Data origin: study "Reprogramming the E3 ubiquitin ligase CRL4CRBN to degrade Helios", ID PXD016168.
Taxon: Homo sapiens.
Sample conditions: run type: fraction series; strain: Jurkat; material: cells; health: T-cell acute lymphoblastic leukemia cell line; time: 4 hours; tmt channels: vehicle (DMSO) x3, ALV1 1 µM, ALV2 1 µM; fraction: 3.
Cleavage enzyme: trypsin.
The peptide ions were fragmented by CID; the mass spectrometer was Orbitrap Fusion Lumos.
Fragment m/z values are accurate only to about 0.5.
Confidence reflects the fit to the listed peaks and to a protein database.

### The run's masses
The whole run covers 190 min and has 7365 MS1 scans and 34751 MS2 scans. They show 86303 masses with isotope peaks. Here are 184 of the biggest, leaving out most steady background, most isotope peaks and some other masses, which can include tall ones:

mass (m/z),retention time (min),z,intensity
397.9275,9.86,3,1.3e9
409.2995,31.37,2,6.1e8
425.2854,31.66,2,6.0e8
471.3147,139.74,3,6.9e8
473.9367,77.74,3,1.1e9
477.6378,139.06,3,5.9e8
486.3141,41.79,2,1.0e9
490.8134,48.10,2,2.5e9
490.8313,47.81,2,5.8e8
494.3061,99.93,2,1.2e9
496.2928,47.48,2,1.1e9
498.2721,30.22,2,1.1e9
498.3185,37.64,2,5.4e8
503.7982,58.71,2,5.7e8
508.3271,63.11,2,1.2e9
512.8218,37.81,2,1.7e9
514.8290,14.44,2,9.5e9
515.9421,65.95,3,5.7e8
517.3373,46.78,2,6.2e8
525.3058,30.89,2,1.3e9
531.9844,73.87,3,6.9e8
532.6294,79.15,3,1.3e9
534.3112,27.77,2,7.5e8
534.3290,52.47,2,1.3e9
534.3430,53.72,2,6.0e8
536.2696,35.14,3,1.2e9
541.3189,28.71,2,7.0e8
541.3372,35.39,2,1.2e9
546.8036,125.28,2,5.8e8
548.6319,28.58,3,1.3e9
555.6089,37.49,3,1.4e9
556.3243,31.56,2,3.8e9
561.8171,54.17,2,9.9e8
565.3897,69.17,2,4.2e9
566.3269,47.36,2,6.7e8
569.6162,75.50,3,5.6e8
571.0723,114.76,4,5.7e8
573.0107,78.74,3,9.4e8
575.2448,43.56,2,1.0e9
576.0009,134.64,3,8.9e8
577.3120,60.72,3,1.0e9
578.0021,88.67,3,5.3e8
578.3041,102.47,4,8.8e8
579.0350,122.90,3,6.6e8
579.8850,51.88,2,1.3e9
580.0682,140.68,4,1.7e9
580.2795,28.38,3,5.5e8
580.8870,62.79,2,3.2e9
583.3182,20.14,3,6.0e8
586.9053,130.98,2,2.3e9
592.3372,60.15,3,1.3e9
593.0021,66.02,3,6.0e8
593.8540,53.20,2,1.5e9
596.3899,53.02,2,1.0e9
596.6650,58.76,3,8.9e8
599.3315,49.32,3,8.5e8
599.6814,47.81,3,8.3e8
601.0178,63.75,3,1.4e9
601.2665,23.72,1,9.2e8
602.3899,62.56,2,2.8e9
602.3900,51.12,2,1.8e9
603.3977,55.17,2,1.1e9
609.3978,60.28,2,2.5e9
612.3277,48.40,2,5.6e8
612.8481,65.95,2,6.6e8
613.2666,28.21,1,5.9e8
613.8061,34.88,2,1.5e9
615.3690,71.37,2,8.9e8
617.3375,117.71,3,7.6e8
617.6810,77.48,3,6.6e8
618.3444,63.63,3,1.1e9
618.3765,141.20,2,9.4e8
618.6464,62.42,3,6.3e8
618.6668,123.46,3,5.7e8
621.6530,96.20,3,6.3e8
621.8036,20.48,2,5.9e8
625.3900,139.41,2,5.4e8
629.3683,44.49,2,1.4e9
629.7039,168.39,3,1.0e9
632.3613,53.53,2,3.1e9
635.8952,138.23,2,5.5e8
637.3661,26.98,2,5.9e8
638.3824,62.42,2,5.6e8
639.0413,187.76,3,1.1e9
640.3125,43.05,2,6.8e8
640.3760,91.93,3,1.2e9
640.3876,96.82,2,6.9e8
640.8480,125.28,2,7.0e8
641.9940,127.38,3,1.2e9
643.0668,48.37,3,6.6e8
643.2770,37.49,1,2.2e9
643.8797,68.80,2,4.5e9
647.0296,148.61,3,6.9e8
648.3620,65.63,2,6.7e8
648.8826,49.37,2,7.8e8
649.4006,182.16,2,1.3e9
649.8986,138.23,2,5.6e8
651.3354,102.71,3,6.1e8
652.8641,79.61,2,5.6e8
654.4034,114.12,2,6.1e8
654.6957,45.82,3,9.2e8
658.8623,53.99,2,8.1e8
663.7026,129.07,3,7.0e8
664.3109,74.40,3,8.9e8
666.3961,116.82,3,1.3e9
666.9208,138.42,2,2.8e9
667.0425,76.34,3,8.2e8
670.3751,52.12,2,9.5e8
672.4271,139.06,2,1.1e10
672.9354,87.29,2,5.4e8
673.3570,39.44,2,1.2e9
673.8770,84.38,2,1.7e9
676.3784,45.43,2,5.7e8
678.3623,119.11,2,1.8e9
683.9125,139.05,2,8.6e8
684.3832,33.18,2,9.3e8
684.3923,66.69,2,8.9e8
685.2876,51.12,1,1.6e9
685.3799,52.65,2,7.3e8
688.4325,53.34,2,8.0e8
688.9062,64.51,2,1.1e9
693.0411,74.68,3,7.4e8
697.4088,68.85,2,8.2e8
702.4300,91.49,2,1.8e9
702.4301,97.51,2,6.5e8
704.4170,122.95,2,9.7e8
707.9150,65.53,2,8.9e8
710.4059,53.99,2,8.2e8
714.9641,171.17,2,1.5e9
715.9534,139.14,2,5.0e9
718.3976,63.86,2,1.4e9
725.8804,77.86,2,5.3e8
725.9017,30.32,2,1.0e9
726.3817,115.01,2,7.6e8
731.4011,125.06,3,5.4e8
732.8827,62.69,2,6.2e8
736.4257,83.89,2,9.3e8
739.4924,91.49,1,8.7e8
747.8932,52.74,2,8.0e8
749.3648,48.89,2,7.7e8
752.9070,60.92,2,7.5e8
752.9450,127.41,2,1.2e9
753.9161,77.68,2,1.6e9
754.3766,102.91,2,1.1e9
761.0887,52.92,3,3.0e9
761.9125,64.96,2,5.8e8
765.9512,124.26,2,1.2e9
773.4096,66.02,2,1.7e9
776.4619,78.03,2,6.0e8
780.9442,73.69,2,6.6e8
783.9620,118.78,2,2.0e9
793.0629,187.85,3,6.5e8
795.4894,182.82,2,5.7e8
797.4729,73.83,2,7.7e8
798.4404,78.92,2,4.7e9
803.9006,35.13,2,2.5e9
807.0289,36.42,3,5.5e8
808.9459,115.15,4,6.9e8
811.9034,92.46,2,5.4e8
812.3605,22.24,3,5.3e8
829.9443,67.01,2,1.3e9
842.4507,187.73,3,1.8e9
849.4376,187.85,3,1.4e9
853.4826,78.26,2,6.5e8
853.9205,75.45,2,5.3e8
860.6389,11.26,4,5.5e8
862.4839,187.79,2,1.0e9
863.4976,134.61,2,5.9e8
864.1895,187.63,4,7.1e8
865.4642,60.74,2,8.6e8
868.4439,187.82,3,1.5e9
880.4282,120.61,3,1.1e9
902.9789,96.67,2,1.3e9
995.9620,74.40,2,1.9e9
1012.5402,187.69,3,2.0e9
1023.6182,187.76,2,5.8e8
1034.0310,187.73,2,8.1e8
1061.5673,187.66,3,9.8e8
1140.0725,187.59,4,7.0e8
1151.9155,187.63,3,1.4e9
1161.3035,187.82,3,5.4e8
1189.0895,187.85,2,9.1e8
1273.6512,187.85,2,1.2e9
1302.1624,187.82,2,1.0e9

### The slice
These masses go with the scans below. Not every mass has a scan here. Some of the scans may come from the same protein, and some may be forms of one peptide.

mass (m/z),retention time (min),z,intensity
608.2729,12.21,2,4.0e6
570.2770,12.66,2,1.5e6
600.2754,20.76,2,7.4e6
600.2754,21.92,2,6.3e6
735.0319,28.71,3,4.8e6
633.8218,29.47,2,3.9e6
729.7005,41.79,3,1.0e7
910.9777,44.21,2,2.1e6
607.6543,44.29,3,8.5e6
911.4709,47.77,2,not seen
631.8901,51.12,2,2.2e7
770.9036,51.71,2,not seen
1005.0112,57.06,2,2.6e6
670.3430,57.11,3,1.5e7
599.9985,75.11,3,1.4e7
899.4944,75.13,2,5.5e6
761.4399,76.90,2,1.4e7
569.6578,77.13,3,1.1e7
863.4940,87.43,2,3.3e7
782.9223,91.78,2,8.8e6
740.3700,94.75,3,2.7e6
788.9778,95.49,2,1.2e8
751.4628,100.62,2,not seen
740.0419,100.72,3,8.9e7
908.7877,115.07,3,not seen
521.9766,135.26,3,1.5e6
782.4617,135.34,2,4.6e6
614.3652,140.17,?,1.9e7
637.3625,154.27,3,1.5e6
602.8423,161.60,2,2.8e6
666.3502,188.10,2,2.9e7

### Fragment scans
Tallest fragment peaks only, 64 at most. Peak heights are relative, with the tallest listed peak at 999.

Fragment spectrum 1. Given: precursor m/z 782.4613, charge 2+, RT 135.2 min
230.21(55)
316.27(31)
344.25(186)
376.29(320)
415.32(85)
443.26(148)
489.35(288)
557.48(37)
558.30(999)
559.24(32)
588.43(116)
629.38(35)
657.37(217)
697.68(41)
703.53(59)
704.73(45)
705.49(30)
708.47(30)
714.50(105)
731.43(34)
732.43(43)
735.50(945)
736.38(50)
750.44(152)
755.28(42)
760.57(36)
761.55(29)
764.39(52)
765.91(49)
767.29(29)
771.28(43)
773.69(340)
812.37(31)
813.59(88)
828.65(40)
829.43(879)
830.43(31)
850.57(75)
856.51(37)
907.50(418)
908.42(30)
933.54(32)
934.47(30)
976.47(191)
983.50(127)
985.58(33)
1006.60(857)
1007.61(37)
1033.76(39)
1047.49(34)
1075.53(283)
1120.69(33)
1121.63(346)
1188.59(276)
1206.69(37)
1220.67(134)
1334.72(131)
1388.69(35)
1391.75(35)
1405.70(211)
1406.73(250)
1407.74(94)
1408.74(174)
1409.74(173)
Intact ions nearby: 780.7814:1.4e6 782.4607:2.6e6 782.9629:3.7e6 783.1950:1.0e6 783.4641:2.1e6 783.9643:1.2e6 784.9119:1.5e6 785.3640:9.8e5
Suggested sequence: [+229.1629]-NVDVGDFVLK[+229.1629]
ID confidence: high
From: Phosphatidylinositol 4-phosphate 3-kinase C2 domain-containing subunit beta (PIK3C2B, O00750)
Fragment assignments: a1+ 316.27; b1+ 344.25; y1+ 376.29; a2+ 415.32; b2+ 443.26; y2+ 489.35; b3+ 558.30; b3+ M+1 559.24; y3+ 588.43; a4+ 629.38; b4+ 657.37; b5+ 714.50; y4+ 735.50; y4+ M+1 736.38; p-H2O++ 773.69; b6-NH3+ 812.37; b6+ 829.43; b6+ M+1 830.43; y5+ 850.57; y6+ 907.50; y6+ M+1 908.42; b7+ 976.47; y7+ 1006.60; y7+ M+1 1007.61; a8+ 1047.49; b8+ 1075.53; y8+ 1121.63; b9+ 1188.59; y9+ 1220.67

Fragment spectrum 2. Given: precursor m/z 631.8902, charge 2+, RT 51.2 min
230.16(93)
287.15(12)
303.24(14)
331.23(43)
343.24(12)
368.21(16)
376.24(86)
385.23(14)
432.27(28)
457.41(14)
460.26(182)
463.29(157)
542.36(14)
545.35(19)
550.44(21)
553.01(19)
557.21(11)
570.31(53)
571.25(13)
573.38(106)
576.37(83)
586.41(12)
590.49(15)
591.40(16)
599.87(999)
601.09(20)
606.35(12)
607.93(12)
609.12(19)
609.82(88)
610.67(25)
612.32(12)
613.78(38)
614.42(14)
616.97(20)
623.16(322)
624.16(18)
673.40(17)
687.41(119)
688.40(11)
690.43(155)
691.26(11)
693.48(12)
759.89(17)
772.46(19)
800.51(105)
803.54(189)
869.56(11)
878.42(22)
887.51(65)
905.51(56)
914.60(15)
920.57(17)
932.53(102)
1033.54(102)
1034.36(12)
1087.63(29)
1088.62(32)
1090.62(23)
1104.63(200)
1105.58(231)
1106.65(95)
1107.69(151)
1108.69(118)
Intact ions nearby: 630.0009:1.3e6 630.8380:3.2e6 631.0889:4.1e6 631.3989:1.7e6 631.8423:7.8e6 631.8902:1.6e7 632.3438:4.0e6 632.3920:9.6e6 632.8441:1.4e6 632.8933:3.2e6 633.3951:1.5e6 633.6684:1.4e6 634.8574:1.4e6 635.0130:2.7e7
Suggested sequence: [+229.1629]-TELNLSK[+229.1629]
ID confidence: high
From: ORC ubiquitin ligase 1 (OBI1, Q5W0B1)
Fragment assignments: b1+ 331.23; y1+ 376.24; a2+ 432.27; b2+ 460.26; y2+ 463.29; b3+ 573.38; y3+ 576.37; p-H2O++ 623.16; b4+ 687.41; b4+ M+1 688.40; y4+ 690.43; y4+ M+1 691.26; b5+ 800.51; y5+ 803.54; b6+ 887.51; y6+ 932.53

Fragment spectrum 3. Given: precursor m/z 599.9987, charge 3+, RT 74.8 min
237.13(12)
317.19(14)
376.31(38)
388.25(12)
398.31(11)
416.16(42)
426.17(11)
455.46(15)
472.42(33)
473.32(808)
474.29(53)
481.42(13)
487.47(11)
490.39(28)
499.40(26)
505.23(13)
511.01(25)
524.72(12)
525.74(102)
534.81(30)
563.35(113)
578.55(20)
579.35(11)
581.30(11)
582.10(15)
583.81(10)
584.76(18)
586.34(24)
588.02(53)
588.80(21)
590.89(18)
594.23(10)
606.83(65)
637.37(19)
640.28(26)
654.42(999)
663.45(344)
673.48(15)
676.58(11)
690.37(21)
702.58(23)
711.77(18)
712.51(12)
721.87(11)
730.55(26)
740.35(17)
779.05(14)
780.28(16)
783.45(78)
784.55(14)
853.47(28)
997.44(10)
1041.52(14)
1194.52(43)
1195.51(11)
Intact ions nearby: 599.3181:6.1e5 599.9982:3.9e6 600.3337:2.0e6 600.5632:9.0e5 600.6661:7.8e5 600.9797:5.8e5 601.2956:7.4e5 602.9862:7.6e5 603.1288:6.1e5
Suggested sequence: [+229.1629]-PEYAYGSAGSLPK[+229.1629]
ID confidence: high
From: Peptidyl-prolyl cis-trans isomerase FKBP5 (FKBP5, Q13451)
Fragment assignments: y1+ 376.31; y2+ 473.32; y2+ M+1 474.29; b7-H2O++ 490.39; b7++ 499.40; b8-H2O++ 525.74; b8++ 534.81; b9++ 563.35; y3+ 586.34; b10++ 606.83; b11-H2O++ 654.42; b11++ 663.45; b4+ 690.37; y5+ 730.55; y6-H2O+ 783.45; y6-H2O+ M+1 784.55; b5+ 853.47; b10-H2O+ 1194.52; b10-H2O+ M+1 1195.51

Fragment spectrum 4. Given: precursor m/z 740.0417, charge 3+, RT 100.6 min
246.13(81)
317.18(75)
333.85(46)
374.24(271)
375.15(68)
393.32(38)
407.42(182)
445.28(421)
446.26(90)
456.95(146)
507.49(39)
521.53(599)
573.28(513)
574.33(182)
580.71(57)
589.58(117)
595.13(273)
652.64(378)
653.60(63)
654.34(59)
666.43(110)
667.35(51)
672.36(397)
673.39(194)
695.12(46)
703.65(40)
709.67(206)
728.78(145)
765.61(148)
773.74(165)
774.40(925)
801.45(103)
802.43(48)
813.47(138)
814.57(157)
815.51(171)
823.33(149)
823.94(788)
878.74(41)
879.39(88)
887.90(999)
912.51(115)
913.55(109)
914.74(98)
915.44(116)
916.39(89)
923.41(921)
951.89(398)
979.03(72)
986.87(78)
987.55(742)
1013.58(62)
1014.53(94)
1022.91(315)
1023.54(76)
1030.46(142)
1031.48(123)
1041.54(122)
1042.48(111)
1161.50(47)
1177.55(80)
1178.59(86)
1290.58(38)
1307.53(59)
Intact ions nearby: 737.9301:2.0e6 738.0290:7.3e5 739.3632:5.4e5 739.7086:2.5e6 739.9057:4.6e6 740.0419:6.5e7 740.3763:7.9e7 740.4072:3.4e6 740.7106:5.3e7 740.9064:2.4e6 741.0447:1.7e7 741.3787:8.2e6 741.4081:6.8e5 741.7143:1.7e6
Suggested sequence: [+229.1629]-HDIAFVEFDNEVQAGAAR
ID confidence: high
From: U1 small nuclear ribonucleoprotein A (SNRPA, P09012)
Fragment assignments: y2+ 246.13; y3+ 317.18; b4++ 333.85; y4+ 374.24; y4+ M+1 375.15; b5++ 407.42; y5+ 445.28; y5+ M+1 446.26; b6++ 456.95; b7++ 521.53; y6+ 573.28; y6+ M+1 574.33; y11++ 589.58; b8++ or b3+ 595.13; b9++ 652.64; b4+ 666.43; b4+ M+1 667.35; y7+ 672.36; y7+ M+1 673.39; y13++ 703.65; b10++ 709.67; b11++ 773.74; y8+ 801.45; y8+ M+1 802.43; b5+ 813.47; b12-H2O++ 814.57; b12++ 823.33; b13++ 887.90; b6+ 912.51; y9+ 915.44; b14++ 923.41; b15++ 951.89; b16++ 986.87; b17++ 1022.91; b7-H2O+ 1023.54; y10+ 1030.46; b7+ 1041.54; y11+ 1177.55

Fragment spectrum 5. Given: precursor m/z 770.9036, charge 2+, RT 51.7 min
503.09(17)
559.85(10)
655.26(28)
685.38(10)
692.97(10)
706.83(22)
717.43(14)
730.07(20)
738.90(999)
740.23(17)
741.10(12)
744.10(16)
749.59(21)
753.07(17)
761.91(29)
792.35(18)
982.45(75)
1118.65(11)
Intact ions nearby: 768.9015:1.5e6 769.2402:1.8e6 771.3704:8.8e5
Suggested sequence: [+229.1629]-EAGASLYQGLM[+15.9949]R
ID confidence: low
From: Piezo-type mechanosensitive ion channel component 1 (PIEZO1, Q92508), if the peptide is right
Fragment assignments: p-H2O++ 761.91

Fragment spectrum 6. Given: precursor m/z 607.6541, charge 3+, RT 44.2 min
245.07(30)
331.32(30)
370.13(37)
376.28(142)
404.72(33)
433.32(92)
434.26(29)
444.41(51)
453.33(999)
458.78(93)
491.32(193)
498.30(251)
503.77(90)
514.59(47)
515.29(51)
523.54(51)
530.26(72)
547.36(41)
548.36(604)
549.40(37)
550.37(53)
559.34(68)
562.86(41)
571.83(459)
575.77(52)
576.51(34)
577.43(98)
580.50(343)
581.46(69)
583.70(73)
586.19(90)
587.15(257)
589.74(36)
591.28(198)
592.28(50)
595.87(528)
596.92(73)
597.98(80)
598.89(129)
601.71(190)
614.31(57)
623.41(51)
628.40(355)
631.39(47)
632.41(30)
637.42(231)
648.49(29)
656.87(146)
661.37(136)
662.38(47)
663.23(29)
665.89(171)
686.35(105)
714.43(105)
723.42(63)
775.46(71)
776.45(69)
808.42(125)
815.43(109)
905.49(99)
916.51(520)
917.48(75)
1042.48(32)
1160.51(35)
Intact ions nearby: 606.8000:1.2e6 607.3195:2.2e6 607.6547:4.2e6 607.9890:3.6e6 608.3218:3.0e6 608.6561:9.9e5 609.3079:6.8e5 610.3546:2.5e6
Suggested sequence: [+229.1629]-VGNGEETPM[+15.9949]IGDK[+229.1629]
ID confidence: high
From: Peptidyl-prolyl cis-trans isomerase FKBP5 (FKBP5, Q13451)
Fragment assignments: y4++ 331.32; y1+ 376.28; y5++ 404.72; y6++ 453.33; b7++ 458.78; y2+ 491.32; b8-H2O++ 498.30; y7++ 503.77; y3-H2O+ 530.26; y3+ 548.36; y3+ M+1 549.40; y8-H2O++ 559.34; b9-H2O++ 571.83; b9++ 580.50; p-H2O+++ 601.71; b10-H2O++ 628.40; b10++ 637.42; b11-H2O++ 656.87; y4+ 661.37; y4+ M+1 662.38; b11++ 665.89; b5+ 686.35; b12-H2O++ 714.43; b12++ 723.42; y5+ 808.42; b6+ 815.43; y6+ 905.49; b7+ 916.51; b7+ M+1 917.48; b9+ 1160.51

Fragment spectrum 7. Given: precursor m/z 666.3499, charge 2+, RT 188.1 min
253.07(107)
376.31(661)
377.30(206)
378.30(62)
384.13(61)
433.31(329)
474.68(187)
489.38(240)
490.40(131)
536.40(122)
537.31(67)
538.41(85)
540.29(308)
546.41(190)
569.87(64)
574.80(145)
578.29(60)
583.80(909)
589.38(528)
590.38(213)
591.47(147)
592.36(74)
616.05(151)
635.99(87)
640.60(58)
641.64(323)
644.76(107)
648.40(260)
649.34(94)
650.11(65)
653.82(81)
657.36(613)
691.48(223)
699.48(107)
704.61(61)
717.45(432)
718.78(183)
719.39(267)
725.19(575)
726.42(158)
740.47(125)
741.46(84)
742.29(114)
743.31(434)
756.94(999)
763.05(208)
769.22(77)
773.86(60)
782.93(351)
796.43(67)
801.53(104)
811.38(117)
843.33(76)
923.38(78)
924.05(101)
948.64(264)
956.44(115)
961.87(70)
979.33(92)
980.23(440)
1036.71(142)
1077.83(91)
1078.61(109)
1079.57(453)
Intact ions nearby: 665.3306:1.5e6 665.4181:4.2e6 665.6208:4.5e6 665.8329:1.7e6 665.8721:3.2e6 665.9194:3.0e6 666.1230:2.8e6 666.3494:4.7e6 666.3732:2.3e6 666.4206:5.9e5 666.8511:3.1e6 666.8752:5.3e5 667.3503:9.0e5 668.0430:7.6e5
Suggested sequence: [+229.1629]-FVIPDFMSF
ID confidence: high
From: Glutaminase kidney isoform, mitochondrial (GLS, O94925)
Fragment assignments: y2+ 253.07; y3+ 384.13; b3+ 589.38; b3+ M+1 590.38; p-H2O++ 657.36; y6+ 743.31; b5+ 801.53; b6+ 948.64; b7+ 1079.57

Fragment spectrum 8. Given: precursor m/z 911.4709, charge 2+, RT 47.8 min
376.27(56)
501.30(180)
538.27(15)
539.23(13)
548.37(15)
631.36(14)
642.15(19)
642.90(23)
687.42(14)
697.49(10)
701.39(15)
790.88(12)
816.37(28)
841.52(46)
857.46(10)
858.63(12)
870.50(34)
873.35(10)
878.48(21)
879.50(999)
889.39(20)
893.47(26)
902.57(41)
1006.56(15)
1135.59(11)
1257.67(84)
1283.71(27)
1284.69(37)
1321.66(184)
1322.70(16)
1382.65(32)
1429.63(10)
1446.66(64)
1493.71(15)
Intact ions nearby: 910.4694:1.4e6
Suggested sequence: [+229.1629]-VGN[+0.9840]GEETPM[+15.9949]IGDK[+229.1629]
ID confidence: high
From: Peptidyl-prolyl cis-trans isomerase FKBP5 (FKBP5, Q13451)
Fragment assignments: y1+ 376.27; b3+ 501.30; y3+ 548.37; b6+ 816.37; p-H2O++ 902.57; b10-NH3+ 1257.67; y10+ 1321.66; y10+ M+1 1322.70; b12-NH3+ 1429.63; b12+ 1446.66

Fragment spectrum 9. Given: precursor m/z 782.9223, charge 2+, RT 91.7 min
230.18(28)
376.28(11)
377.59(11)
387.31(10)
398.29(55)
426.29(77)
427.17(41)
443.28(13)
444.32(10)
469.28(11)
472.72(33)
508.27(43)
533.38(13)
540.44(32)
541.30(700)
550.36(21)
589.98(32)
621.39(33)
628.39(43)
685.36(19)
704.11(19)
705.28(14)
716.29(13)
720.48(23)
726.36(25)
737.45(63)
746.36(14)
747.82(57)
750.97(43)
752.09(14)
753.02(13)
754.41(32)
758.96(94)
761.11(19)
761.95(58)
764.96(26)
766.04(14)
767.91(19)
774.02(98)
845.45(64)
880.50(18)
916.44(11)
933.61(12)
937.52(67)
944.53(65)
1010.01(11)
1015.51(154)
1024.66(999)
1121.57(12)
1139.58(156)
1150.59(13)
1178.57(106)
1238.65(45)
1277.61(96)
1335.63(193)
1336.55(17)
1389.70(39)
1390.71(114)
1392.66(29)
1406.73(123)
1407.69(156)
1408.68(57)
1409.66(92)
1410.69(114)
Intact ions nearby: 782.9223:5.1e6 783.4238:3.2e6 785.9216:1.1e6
Suggested sequence: [+229.1629]-PVDSGC[+57.0215]VAYVLR
ID confidence: high
From: Endoplasmic reticulum transmembrane helix translocase (ATP13A1, Q9HD20)
Fragment assignments: y3+ 387.31; a2+ 398.29; b2+ 426.29; b3+ 541.30; y4+ 550.36; y5+ 621.39; b4+ 628.39; b5+ 685.36; y6+ 720.48; p-H2O++ 774.02; b6+ 845.45; y8+ 937.52; b7+ 944.53; b8+ 1015.51; y9+ 1024.66; y10-H2O+ 1121.57; y10+ 1139.58; b9+ 1178.57; y11+ 1238.65; b10+ 1277.61; b11+ 1390.71

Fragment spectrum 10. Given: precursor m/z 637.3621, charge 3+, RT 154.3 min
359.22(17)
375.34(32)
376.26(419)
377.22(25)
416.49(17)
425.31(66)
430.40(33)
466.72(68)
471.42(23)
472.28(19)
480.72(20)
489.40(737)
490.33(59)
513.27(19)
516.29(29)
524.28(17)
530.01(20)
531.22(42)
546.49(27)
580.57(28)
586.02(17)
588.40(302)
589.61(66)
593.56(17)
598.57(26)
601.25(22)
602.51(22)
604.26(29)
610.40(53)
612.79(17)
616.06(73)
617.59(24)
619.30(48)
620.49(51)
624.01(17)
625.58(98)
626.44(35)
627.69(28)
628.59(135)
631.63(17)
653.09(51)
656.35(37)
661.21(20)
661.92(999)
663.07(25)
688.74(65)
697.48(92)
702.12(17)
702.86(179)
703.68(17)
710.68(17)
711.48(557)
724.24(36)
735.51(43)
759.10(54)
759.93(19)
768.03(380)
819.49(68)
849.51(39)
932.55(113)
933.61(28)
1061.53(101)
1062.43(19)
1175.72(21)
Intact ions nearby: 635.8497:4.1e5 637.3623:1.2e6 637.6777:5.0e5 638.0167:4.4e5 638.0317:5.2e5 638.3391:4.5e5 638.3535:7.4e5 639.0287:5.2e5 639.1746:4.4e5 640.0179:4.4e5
Suggested sequence: [+229.1629]-SLPEYLENM[+15.9949]VIK[+229.1629]
ID confidence: high
From: THO complex subunit 1 (THOC1, Q96FV9)
Fragment assignments: y1+ 376.26; y1+ M+1 377.22; y5++ 425.31; b2+ 430.40; y2-H2O+ 471.42; y2+ 489.40; y2+ M+1 490.33; y7++ 546.49; y3+ 588.40; b4+ 656.35; b9++ 661.92; b10++ 711.48; y4+ 735.51; b11++ 768.03; b5+ 819.49; y5+ 849.51; b6+ 932.55; b6+ M+1 933.61; b7+ 1061.53; b7+ M+1 1062.43; b8+ 1175.72

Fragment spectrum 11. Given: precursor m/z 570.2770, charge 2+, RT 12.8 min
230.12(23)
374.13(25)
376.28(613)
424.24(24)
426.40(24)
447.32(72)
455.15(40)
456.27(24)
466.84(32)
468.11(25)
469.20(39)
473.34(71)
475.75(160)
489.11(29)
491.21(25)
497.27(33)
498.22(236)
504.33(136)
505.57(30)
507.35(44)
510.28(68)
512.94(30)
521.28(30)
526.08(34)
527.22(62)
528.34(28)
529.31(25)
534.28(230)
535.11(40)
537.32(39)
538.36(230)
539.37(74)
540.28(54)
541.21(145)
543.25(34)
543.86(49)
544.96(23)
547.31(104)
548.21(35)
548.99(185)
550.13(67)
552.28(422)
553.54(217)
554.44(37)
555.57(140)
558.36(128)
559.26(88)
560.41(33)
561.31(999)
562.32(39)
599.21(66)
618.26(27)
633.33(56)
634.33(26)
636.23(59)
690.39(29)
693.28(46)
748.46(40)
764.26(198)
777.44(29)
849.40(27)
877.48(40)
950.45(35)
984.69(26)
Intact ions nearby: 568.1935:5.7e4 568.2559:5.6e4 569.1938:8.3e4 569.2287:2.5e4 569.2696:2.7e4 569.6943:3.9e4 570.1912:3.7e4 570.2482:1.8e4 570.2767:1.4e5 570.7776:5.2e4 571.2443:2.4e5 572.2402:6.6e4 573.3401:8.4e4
Suggested sequence: [+42.0106]-M[+15.9949]TTDEGAK[+229.1629]
ID confidence: high
From: Peptidyl-prolyl cis-trans isomerase FKBP5 (FKBP5, Q13451)
Fragment assignments: b3-H2O+ 374.13; y1+ 376.28; y2+ 447.32; y7++ 475.75; b4-H2O+ 489.11; y3+ 504.33; p-H2O++ 561.31; b5-H2O+ 618.26; y4+ 633.33; y4+ M+1 634.33; b5+ 636.23; b6+ 693.28; y5+ 748.46; b7+ 764.26; y6+ 849.40; y7+ 950.45

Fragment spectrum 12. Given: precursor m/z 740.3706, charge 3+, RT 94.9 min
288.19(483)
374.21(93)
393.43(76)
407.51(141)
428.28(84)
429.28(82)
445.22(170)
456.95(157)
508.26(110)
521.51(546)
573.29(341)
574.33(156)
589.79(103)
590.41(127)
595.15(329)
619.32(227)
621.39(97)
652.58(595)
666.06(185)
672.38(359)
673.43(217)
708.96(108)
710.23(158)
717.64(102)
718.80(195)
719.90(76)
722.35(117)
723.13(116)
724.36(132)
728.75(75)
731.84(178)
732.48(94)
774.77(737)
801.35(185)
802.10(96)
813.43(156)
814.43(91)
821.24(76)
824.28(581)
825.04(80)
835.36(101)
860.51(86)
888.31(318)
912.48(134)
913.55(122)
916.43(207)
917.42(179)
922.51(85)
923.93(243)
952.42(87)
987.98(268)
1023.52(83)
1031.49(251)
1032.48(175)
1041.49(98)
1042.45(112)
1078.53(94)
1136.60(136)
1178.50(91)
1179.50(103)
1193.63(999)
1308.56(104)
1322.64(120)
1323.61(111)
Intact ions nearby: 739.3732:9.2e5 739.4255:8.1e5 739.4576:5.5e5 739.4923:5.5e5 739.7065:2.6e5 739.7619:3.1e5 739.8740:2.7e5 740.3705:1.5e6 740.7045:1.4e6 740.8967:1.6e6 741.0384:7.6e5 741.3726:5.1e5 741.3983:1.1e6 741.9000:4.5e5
Against scan 4, this peptide measures about 0.99 Da heavier. Recurring here: that scan's b9++, b13++, y4+, y5+, y6+, y7+, y8+ and y11++.
Suggested sequence: [+229.1629]-HDIAFVEFDN[+0.9840]EVQAGAAR
ID confidence: high
From: U1 small nuclear ribonucleoprotein A (SNRPA, P09012)
Fragment assignments: y4+ 374.21; y5+ 445.22; b6++ 456.95; b7++ 521.51; y6+ 573.29; y6+ M+1 574.33; y11++ 589.79; b8++ or b3+ 595.15; b9++ 652.58; y7+ 672.38; b11++ 774.77; y8+ 801.35; b5+ 813.43; b5+ M+1 814.43; b12++ 824.28; y16-H2O++ 860.51; b13++ 888.31; b6+ 912.48; y9+ 916.43; b14++ 923.93; b15++ 952.42; y10+ 1031.49; y10+ M+1 1032.48; b7+ 1041.49; y11+ 1178.50

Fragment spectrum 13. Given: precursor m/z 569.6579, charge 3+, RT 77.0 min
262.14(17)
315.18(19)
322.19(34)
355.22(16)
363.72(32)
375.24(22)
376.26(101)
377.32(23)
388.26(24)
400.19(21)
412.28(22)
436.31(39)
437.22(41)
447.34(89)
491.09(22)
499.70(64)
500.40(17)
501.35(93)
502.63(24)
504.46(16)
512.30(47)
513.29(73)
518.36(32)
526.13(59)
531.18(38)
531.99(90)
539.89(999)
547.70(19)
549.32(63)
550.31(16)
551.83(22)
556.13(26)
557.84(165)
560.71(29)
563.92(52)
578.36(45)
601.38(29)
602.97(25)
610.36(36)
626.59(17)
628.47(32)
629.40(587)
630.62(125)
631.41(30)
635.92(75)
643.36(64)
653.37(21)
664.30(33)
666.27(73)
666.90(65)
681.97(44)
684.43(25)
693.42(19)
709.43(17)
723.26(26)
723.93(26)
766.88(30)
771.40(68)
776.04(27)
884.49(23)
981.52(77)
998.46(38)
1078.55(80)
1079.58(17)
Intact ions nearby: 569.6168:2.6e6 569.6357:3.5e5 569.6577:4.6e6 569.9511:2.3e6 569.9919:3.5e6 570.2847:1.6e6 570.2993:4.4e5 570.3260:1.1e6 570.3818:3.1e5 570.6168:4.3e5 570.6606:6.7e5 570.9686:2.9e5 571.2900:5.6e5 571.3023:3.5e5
Suggested sequence: [+229.1629]-ASLQPPLQMHLSR
ID confidence: high
From: Tudor domain-containing protein 7 (TDRD7, Q8NHU6)
Fragment assignments: y2+ 262.14; y3+ 375.24; b2+ 388.26; b6++ 412.28; b3+ 501.35; y4+ 512.30; y9++ 539.89; b4+ 629.40; y5+ 643.36; b10++ 666.90; y6+ 771.40; y7+ 884.49; y8+ 981.52; y9+ 1078.55; y9+ M+1 1079.58

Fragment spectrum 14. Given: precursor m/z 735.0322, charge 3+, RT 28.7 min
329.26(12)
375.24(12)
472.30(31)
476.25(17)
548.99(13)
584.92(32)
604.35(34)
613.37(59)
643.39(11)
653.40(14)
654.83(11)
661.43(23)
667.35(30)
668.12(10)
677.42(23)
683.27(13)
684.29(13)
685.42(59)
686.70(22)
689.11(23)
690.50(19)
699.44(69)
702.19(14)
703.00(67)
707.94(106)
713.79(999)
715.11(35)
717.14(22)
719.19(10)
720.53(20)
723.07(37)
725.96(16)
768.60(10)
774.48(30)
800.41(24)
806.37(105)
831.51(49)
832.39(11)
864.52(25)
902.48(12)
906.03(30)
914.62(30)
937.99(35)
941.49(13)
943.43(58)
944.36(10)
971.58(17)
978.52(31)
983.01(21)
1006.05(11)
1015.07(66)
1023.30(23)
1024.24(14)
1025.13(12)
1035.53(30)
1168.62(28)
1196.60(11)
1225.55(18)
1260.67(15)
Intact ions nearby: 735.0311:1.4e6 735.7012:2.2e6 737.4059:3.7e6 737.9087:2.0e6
Suggested sequence: [+229.1629]-VASSSLGM[+15.9949]GPQHAMQTAER
ID confidence: high
From: DNA topoisomerase 3-beta-1 (TOP3B, O95985)
Fragment assignments: y8++ 472.30; y10++ 584.92; y5+ 604.35; y11++ 613.37; b5+ 661.43; b12++ 699.44; b6+ 774.48; b14++ 800.41; y7+ 806.37; b7+ 831.51; b7+ M+1 832.39; b15++ 864.52; b16-H2O++ 906.03; y18++ 937.99; y8+ 943.43; y8+ M+1 944.36; b8+ 978.52; b18++ 1015.07; b9+ 1035.53; y10+ 1168.62; y11+ 1225.55; b11+ 1260.67

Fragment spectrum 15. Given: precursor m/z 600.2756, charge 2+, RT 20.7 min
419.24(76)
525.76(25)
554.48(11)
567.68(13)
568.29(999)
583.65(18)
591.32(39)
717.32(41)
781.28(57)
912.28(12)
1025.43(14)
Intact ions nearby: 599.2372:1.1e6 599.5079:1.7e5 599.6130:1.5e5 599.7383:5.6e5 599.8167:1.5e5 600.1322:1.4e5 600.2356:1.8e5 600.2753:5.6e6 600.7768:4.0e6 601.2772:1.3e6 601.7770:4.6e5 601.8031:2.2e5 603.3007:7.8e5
Suggested sequence: [+229.1629]-EC[+57.0215]M[+15.9949]DMLR
ID confidence: fairly high
From: Glutaminase kidney isoform, mitochondrial (GLS, O94925)
Fragment assignments: y3+ 419.24; p-H2O++ 591.32; b4+ 781.28; b5+ 912.28; b6+ 1025.43

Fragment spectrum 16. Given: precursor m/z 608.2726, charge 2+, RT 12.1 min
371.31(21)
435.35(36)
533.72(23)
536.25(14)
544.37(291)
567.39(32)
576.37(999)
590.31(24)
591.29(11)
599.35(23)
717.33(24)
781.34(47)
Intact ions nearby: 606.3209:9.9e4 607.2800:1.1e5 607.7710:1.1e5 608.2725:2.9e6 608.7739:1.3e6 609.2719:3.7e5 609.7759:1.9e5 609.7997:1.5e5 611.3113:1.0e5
Suggested sequence: [+229.1629]-EC[+57.0215]M[+15.9949]DM[+15.9949]LR
ID confidence: low
From: Glutaminase kidney isoform, mitochondrial (GLS, O94925), if the peptide is right
Fragment assignments: y3+ 435.35; p-H2O++ 599.35; b4+ 781.34

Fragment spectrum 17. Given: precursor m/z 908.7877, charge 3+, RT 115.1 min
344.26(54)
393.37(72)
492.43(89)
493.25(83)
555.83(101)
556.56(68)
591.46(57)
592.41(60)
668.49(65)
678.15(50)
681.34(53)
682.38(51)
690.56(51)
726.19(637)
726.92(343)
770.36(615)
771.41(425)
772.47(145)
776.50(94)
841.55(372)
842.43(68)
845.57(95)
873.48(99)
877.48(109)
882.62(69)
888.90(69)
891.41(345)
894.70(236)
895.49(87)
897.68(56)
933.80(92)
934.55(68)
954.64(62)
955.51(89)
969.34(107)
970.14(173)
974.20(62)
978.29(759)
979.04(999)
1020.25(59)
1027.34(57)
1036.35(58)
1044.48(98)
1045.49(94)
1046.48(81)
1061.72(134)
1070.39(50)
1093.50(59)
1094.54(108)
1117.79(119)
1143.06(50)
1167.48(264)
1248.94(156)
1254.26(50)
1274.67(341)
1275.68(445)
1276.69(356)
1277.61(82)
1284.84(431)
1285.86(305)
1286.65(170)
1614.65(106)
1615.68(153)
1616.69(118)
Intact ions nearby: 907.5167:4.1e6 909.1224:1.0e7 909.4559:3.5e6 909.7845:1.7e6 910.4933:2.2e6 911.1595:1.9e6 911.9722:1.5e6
Suggested sequence: [+229.1629]-YVYDALRPQDTEANATTYFTR
ID confidence: high
From: Phosphatidylinositol 4-phosphate 3-kinase C2 domain-containing subunit beta (PIK3C2B, O00750)
Fragment assignments: y5++ 344.26; b1+ 393.37; b2+ 492.43; b7++ 555.83; b9++ 668.49; b10++ 726.19; b4+ 770.36; b11++ 776.50; b14++ or y16-H2O++ 933.80; b6+ 954.64; y8-H2O+ 955.51; b15++ or y17-H2O++ 969.34; y17++ 978.29; y9+ 1044.48; b17++ 1070.39; b7-NH3+ 1093.50; y11+ 1274.67; b20++ 1275.68; y14+ 1614.65

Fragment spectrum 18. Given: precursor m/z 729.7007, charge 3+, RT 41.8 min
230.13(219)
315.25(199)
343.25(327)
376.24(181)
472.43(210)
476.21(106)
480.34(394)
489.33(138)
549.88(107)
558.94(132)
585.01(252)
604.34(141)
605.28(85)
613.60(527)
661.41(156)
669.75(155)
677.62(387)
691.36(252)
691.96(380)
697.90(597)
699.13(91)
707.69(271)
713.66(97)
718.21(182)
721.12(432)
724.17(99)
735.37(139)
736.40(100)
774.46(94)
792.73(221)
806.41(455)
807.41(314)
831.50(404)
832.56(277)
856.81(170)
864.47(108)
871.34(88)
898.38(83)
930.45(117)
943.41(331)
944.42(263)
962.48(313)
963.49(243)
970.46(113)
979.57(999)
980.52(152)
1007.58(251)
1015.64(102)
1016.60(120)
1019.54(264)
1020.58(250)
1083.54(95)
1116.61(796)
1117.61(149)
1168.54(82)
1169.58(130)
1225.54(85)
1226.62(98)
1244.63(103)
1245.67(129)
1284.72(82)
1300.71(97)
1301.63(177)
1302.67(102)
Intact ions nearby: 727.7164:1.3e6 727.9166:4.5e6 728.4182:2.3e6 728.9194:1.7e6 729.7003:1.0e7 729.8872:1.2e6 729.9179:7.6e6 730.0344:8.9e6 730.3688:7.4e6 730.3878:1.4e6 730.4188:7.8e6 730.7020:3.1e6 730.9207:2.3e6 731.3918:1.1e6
Compared with scan 14, the neutral mass is about 15.99 Da lighter. The peaks in common include scan 14's b7+, y5+, y7+, y8+, y10+, y10++, y11+ and y11++. Shifted by that mass, divided by the ion's charge: scan 14's b8+ to 962.48, b9+ to 1019.54, b11+ to 1244.63, b12++ to 691.36, b14++ to 792.73.
Suggested sequence: [+229.1629]-VASSSLGMGPQHAMQTAER
ID confidence: high
From: DNA topoisomerase 3-beta-1 (TOP3B, O95985)
Fragment assignments: y4+ 476.21; b10-H2O++ 549.88; b10++ 558.94; y10++ 585.01; y5+ 604.34; y11++ 613.60; b5+ 661.41; b12++ 691.36; y6+ 735.37; b6+ 774.46; b14++ 792.73; y7+ 806.41; b7+ 831.50; b7+ M+1 832.56; y8+ 943.41; b8+ 962.48; b8+ M+1 963.49; b9+ 1019.54; b10+ 1116.61; b10+ M+1 1117.61; y10+ 1168.54; y11+ 1225.54; b11-H2O+ 1226.62; b11+ 1244.63

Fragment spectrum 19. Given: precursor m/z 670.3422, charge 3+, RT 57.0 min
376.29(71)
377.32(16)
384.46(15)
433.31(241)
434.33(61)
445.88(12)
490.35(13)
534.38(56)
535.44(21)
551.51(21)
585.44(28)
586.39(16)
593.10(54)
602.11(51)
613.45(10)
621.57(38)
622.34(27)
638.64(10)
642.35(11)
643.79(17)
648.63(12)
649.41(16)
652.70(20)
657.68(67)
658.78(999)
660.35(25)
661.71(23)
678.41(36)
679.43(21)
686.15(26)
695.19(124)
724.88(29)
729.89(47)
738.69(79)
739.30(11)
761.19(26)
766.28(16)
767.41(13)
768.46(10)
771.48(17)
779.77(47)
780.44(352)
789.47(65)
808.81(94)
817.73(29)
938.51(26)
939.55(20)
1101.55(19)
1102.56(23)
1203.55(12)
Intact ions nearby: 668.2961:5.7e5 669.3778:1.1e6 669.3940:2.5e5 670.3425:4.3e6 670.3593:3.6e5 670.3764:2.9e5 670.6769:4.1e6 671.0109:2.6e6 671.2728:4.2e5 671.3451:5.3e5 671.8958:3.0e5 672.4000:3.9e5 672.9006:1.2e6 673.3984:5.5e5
Suggested sequence: [+229.1629]-YLTDSEYTEGSTGK[+229.1629]
ID confidence: high
From: Transient receptor potential cation channel subfamily V member 2 (TRPV2, Q9Y5S1)
Fragment assignments: y1+ 376.29; y1+ M+1 377.32; y2+ 433.31; y2+ M+1 434.33; y3+ 534.38; y3+ M+1 535.44; b7++ 551.51; y5-H2O+ 660.35; y5+ 678.41; b10++ 695.19; y6-H2O+ 789.47; y13++ or b13-H2O++ 808.81; b6+ 938.51; b7+ 1101.55

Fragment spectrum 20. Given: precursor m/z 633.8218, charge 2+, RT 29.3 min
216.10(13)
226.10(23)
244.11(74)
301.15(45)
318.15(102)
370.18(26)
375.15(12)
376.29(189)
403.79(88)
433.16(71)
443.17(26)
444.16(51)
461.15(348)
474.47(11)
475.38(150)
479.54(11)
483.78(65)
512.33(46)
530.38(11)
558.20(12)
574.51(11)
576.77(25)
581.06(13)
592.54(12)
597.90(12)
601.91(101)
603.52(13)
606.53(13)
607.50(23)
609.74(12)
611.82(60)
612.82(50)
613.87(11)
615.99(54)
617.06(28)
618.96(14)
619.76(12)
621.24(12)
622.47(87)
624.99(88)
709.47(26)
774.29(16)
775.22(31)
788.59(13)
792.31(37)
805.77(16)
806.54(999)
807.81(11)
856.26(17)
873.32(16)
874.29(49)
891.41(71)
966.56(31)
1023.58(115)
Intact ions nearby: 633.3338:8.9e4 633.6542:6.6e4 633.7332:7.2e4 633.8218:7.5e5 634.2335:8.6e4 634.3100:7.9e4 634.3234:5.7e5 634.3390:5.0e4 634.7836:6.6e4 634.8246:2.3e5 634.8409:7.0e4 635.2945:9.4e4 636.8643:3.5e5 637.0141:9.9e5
Suggested sequence: NEGC[+57.0215]PSFVK[+229.1629]
ID confidence: high
From: THO complex subunit 1 (THOC1, Q96FV9)
Fragment assignments: b2-H2O+ 226.10; b2+ 244.11; b3+ 301.15; y1+ 376.29; y5++ 403.79; a4+ 433.16; b4-H2O+ 443.17; b4-NH3+ 444.16; b4+ 461.15; y2+ 475.38; y6++ 483.78; y7++ 512.33; b5+ 558.20; y8++ 576.77; y3+ 622.47; p-H2O++ 624.99; y4+ 709.47; b7-NH3+ 775.22; b7+ 792.31; y5+ 806.54; b8-NH3+ 874.29; b8+ 891.41; y6+ 966.56; y7+ 1023.58

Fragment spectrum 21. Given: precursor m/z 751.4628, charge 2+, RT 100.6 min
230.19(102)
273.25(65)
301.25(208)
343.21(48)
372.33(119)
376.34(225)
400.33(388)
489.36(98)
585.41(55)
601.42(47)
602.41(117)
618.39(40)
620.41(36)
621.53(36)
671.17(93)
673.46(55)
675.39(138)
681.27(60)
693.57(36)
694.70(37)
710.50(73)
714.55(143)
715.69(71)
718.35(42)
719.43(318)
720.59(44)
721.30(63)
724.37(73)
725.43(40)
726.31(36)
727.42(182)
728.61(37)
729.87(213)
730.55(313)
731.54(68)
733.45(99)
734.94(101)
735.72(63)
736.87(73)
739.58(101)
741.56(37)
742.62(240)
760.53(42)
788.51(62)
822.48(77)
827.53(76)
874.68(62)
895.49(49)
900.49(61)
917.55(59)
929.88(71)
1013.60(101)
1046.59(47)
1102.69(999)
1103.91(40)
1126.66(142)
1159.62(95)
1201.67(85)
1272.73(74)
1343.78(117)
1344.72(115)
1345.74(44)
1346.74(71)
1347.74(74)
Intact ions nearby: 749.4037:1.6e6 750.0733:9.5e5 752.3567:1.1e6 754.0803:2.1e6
Suggested sequence: [+229.1629]-AVPMNSALIK[+229.1629]
ID confidence: high
From: Piezo-type mechanosensitive ion channel component 1 (PIEZO1, Q92508)
Fragment assignments: a1+ 273.25; b1+ 301.25; a2+ 372.33; y1+ 376.34; b2+ 400.33; y2+ 489.36; y3-NH3+ 585.41; y9++ 601.42; y3+ 602.41; y4+ 673.46; b5-H2O+ 724.37; p-H2O++ 742.62; y5+ 760.53; y6+ 874.68; b7+ 900.49; b8+ 1013.60; y8+ 1102.69; b9+ 1126.66; y9+ 1201.67

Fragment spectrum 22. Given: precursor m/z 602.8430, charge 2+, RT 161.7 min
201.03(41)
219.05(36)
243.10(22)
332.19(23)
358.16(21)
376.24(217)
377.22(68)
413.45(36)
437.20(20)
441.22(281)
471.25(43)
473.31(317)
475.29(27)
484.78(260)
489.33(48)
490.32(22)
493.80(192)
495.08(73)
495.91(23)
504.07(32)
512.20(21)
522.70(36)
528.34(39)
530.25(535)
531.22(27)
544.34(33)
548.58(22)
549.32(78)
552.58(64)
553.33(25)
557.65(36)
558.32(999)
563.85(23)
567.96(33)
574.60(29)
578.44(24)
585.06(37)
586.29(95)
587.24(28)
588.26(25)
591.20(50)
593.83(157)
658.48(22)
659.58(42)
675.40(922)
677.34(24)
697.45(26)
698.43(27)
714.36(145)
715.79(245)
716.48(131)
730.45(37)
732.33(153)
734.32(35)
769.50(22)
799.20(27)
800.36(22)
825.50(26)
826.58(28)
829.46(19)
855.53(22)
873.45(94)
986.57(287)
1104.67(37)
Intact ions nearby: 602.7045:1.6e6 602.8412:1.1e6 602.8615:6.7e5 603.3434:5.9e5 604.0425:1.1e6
Suggested sequence: [+229.1629]-QLGFPTLEA
ID confidence: high
From: Tudor domain-containing protein 7 (TDRD7, Q8NHU6)
Fragment assignments: y2-H2O+ 201.03; y2+ 219.05; y3+ 332.19; b1+ 358.16; b2+ 471.25; y5-H2O+ 512.20; b3+ 528.34; y5+ 530.25; y5+ M+1 531.22; p-H2O++ 593.83; b4+ 675.40; y6+ 677.34; y7+ 734.32; y8-H2O+ 829.46; b6-H2O+ 855.53; b6+ 873.45; b7+ 986.57

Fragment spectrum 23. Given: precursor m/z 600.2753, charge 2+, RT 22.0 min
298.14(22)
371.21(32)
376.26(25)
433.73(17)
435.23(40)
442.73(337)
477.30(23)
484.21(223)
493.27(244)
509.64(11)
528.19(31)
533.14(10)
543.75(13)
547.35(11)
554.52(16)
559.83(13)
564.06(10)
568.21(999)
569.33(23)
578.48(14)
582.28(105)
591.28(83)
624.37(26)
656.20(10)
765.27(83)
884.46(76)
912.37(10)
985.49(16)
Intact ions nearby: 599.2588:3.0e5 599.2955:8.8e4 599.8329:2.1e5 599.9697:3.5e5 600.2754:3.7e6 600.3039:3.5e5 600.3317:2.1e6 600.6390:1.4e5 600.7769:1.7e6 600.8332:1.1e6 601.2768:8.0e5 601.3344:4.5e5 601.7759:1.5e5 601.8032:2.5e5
Suggested sequence: [+229.1629]-EC[+57.0215]MDM[+15.9949]LR
ID confidence: fairly high
From: Glutaminase kidney isoform, mitochondrial (GLS, O94925)
Fragment assignments: y3+ 435.23; p-H2O++ 591.28; b4+ 765.27; a5+ 884.46; b5+ 912.37

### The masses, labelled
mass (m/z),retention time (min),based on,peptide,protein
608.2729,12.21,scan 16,[+229.1629]-EC[+57.0215]M[+15.9949]DM[+15.9949]LR (uncertain),"GLS, if the peptide is right"
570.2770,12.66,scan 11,[+42.0106]-M[+15.9949]TTDEGAK[+229.1629],FKBP5
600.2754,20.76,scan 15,[+229.1629]-EC[+57.0215]M[+15.9949]DMLR,GLS
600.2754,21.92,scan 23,[+229.1629]-EC[+57.0215]MDM[+15.9949]LR,GLS
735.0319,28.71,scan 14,[+229.1629]-VASSSLGM[+15.9949]GPQHAMQTAER,TOP3B
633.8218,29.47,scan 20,NEGC[+57.0215]PSFVK[+229.1629],THOC1
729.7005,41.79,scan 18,[+229.1629]-VASSSLGMGPQHAMQTAER,TOP3B
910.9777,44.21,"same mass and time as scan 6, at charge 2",[+229.1629]-VGNGEETPM[+15.9949]IGDK[+229.1629],FKBP5
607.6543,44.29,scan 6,[+229.1629]-VGNGEETPM[+15.9949]IGDK[+229.1629],FKBP5
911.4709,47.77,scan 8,[+229.1629]-VGN[+0.9840]GEETPM[+15.9949]IGDK[+229.1629],FKBP5
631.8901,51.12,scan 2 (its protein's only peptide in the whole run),[+229.1629]-TELNLSK[+229.1629],OBI1 (rests on one peptide)
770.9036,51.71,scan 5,[+229.1629]-EAGASLYQGLM[+15.9949]R (uncertain),"PIEZO1, if the peptide is right"
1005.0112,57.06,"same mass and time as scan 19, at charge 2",[+229.1629]-YLTDSEYTEGSTGK[+229.1629],TRPV2
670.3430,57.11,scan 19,[+229.1629]-YLTDSEYTEGSTGK[+229.1629],TRPV2
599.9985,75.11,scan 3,[+229.1629]-PEYAYGSAGSLPK[+229.1629],FKBP5
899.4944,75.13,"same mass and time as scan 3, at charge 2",[+229.1629]-PEYAYGSAGSLPK[+229.1629],FKBP5
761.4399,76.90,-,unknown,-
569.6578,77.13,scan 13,[+229.1629]-ASLQPPLQMHLSR,TDRD7
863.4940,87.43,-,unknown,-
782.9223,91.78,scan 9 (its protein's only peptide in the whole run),[+229.1629]-PVDSGC[+57.0215]VAYVLR,ATP13A1 (rests on one peptide)
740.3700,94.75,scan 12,[+229.1629]-HDIAFVEFDN[+0.9840]EVQAGAAR,SNRPA
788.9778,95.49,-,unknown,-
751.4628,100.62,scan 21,[+229.1629]-AVPMNSALIK[+229.1629],PIEZO1
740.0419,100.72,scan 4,[+229.1629]-HDIAFVEFDNEVQAGAAR,SNRPA
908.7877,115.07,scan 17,[+229.1629]-YVYDALRPQDTEANATTYFTR,PIK3C2B
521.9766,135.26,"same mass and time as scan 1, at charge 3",[+229.1629]-NVDVGDFVLK[+229.1629],PIK3C2B
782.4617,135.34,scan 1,[+229.1629]-NVDVGDFVLK[+229.1629],PIK3C2B
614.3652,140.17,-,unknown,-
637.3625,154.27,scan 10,[+229.1629]-SLPEYLENM[+15.9949]VIK[+229.1629],THOC1
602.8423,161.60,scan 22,[+229.1629]-QLGFPTLEA,TDRD7
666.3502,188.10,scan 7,[+229.1629]-FVIPDFMSF,GLS

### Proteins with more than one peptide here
- Scans 1 and 17: 2 peptides of Phosphatidylinositol 4-phosphate 3-kinase C2 domain-containing subunit beta (PIK3C2B, O00750). These scans cover residues 418-427 and 1298-1318 of its 1634 residues.
- Scans 3, 6, 8 and 11: 3 peptides of Peptidyl-prolyl cis-trans isomerase FKBP5 (FKBP5, Q13451). These scans cover residues 1-8, 40-52 and 109-121 of its 457 residues.
- Scans 7, 15 and 23: 2 peptides of Glutaminase kidney isoform, mitochondrial (GLS, O94925). These scans cover residues 177-183 and 219-227 of its 669 residues. Scan 16 may belong here too.
- Scans 10 and 20: 2 peptides of THO complex subunit 1 (THOC1, Q96FV9). These scans cover residues 393-401 and 517-528 of its 657 residues.
- Scans 13 and 22: 2 peptides of Tudor domain-containing protein 7 (TDRD7, Q8NHU6). These scans cover residues 43-51 and 193-205 of its 1098 residues.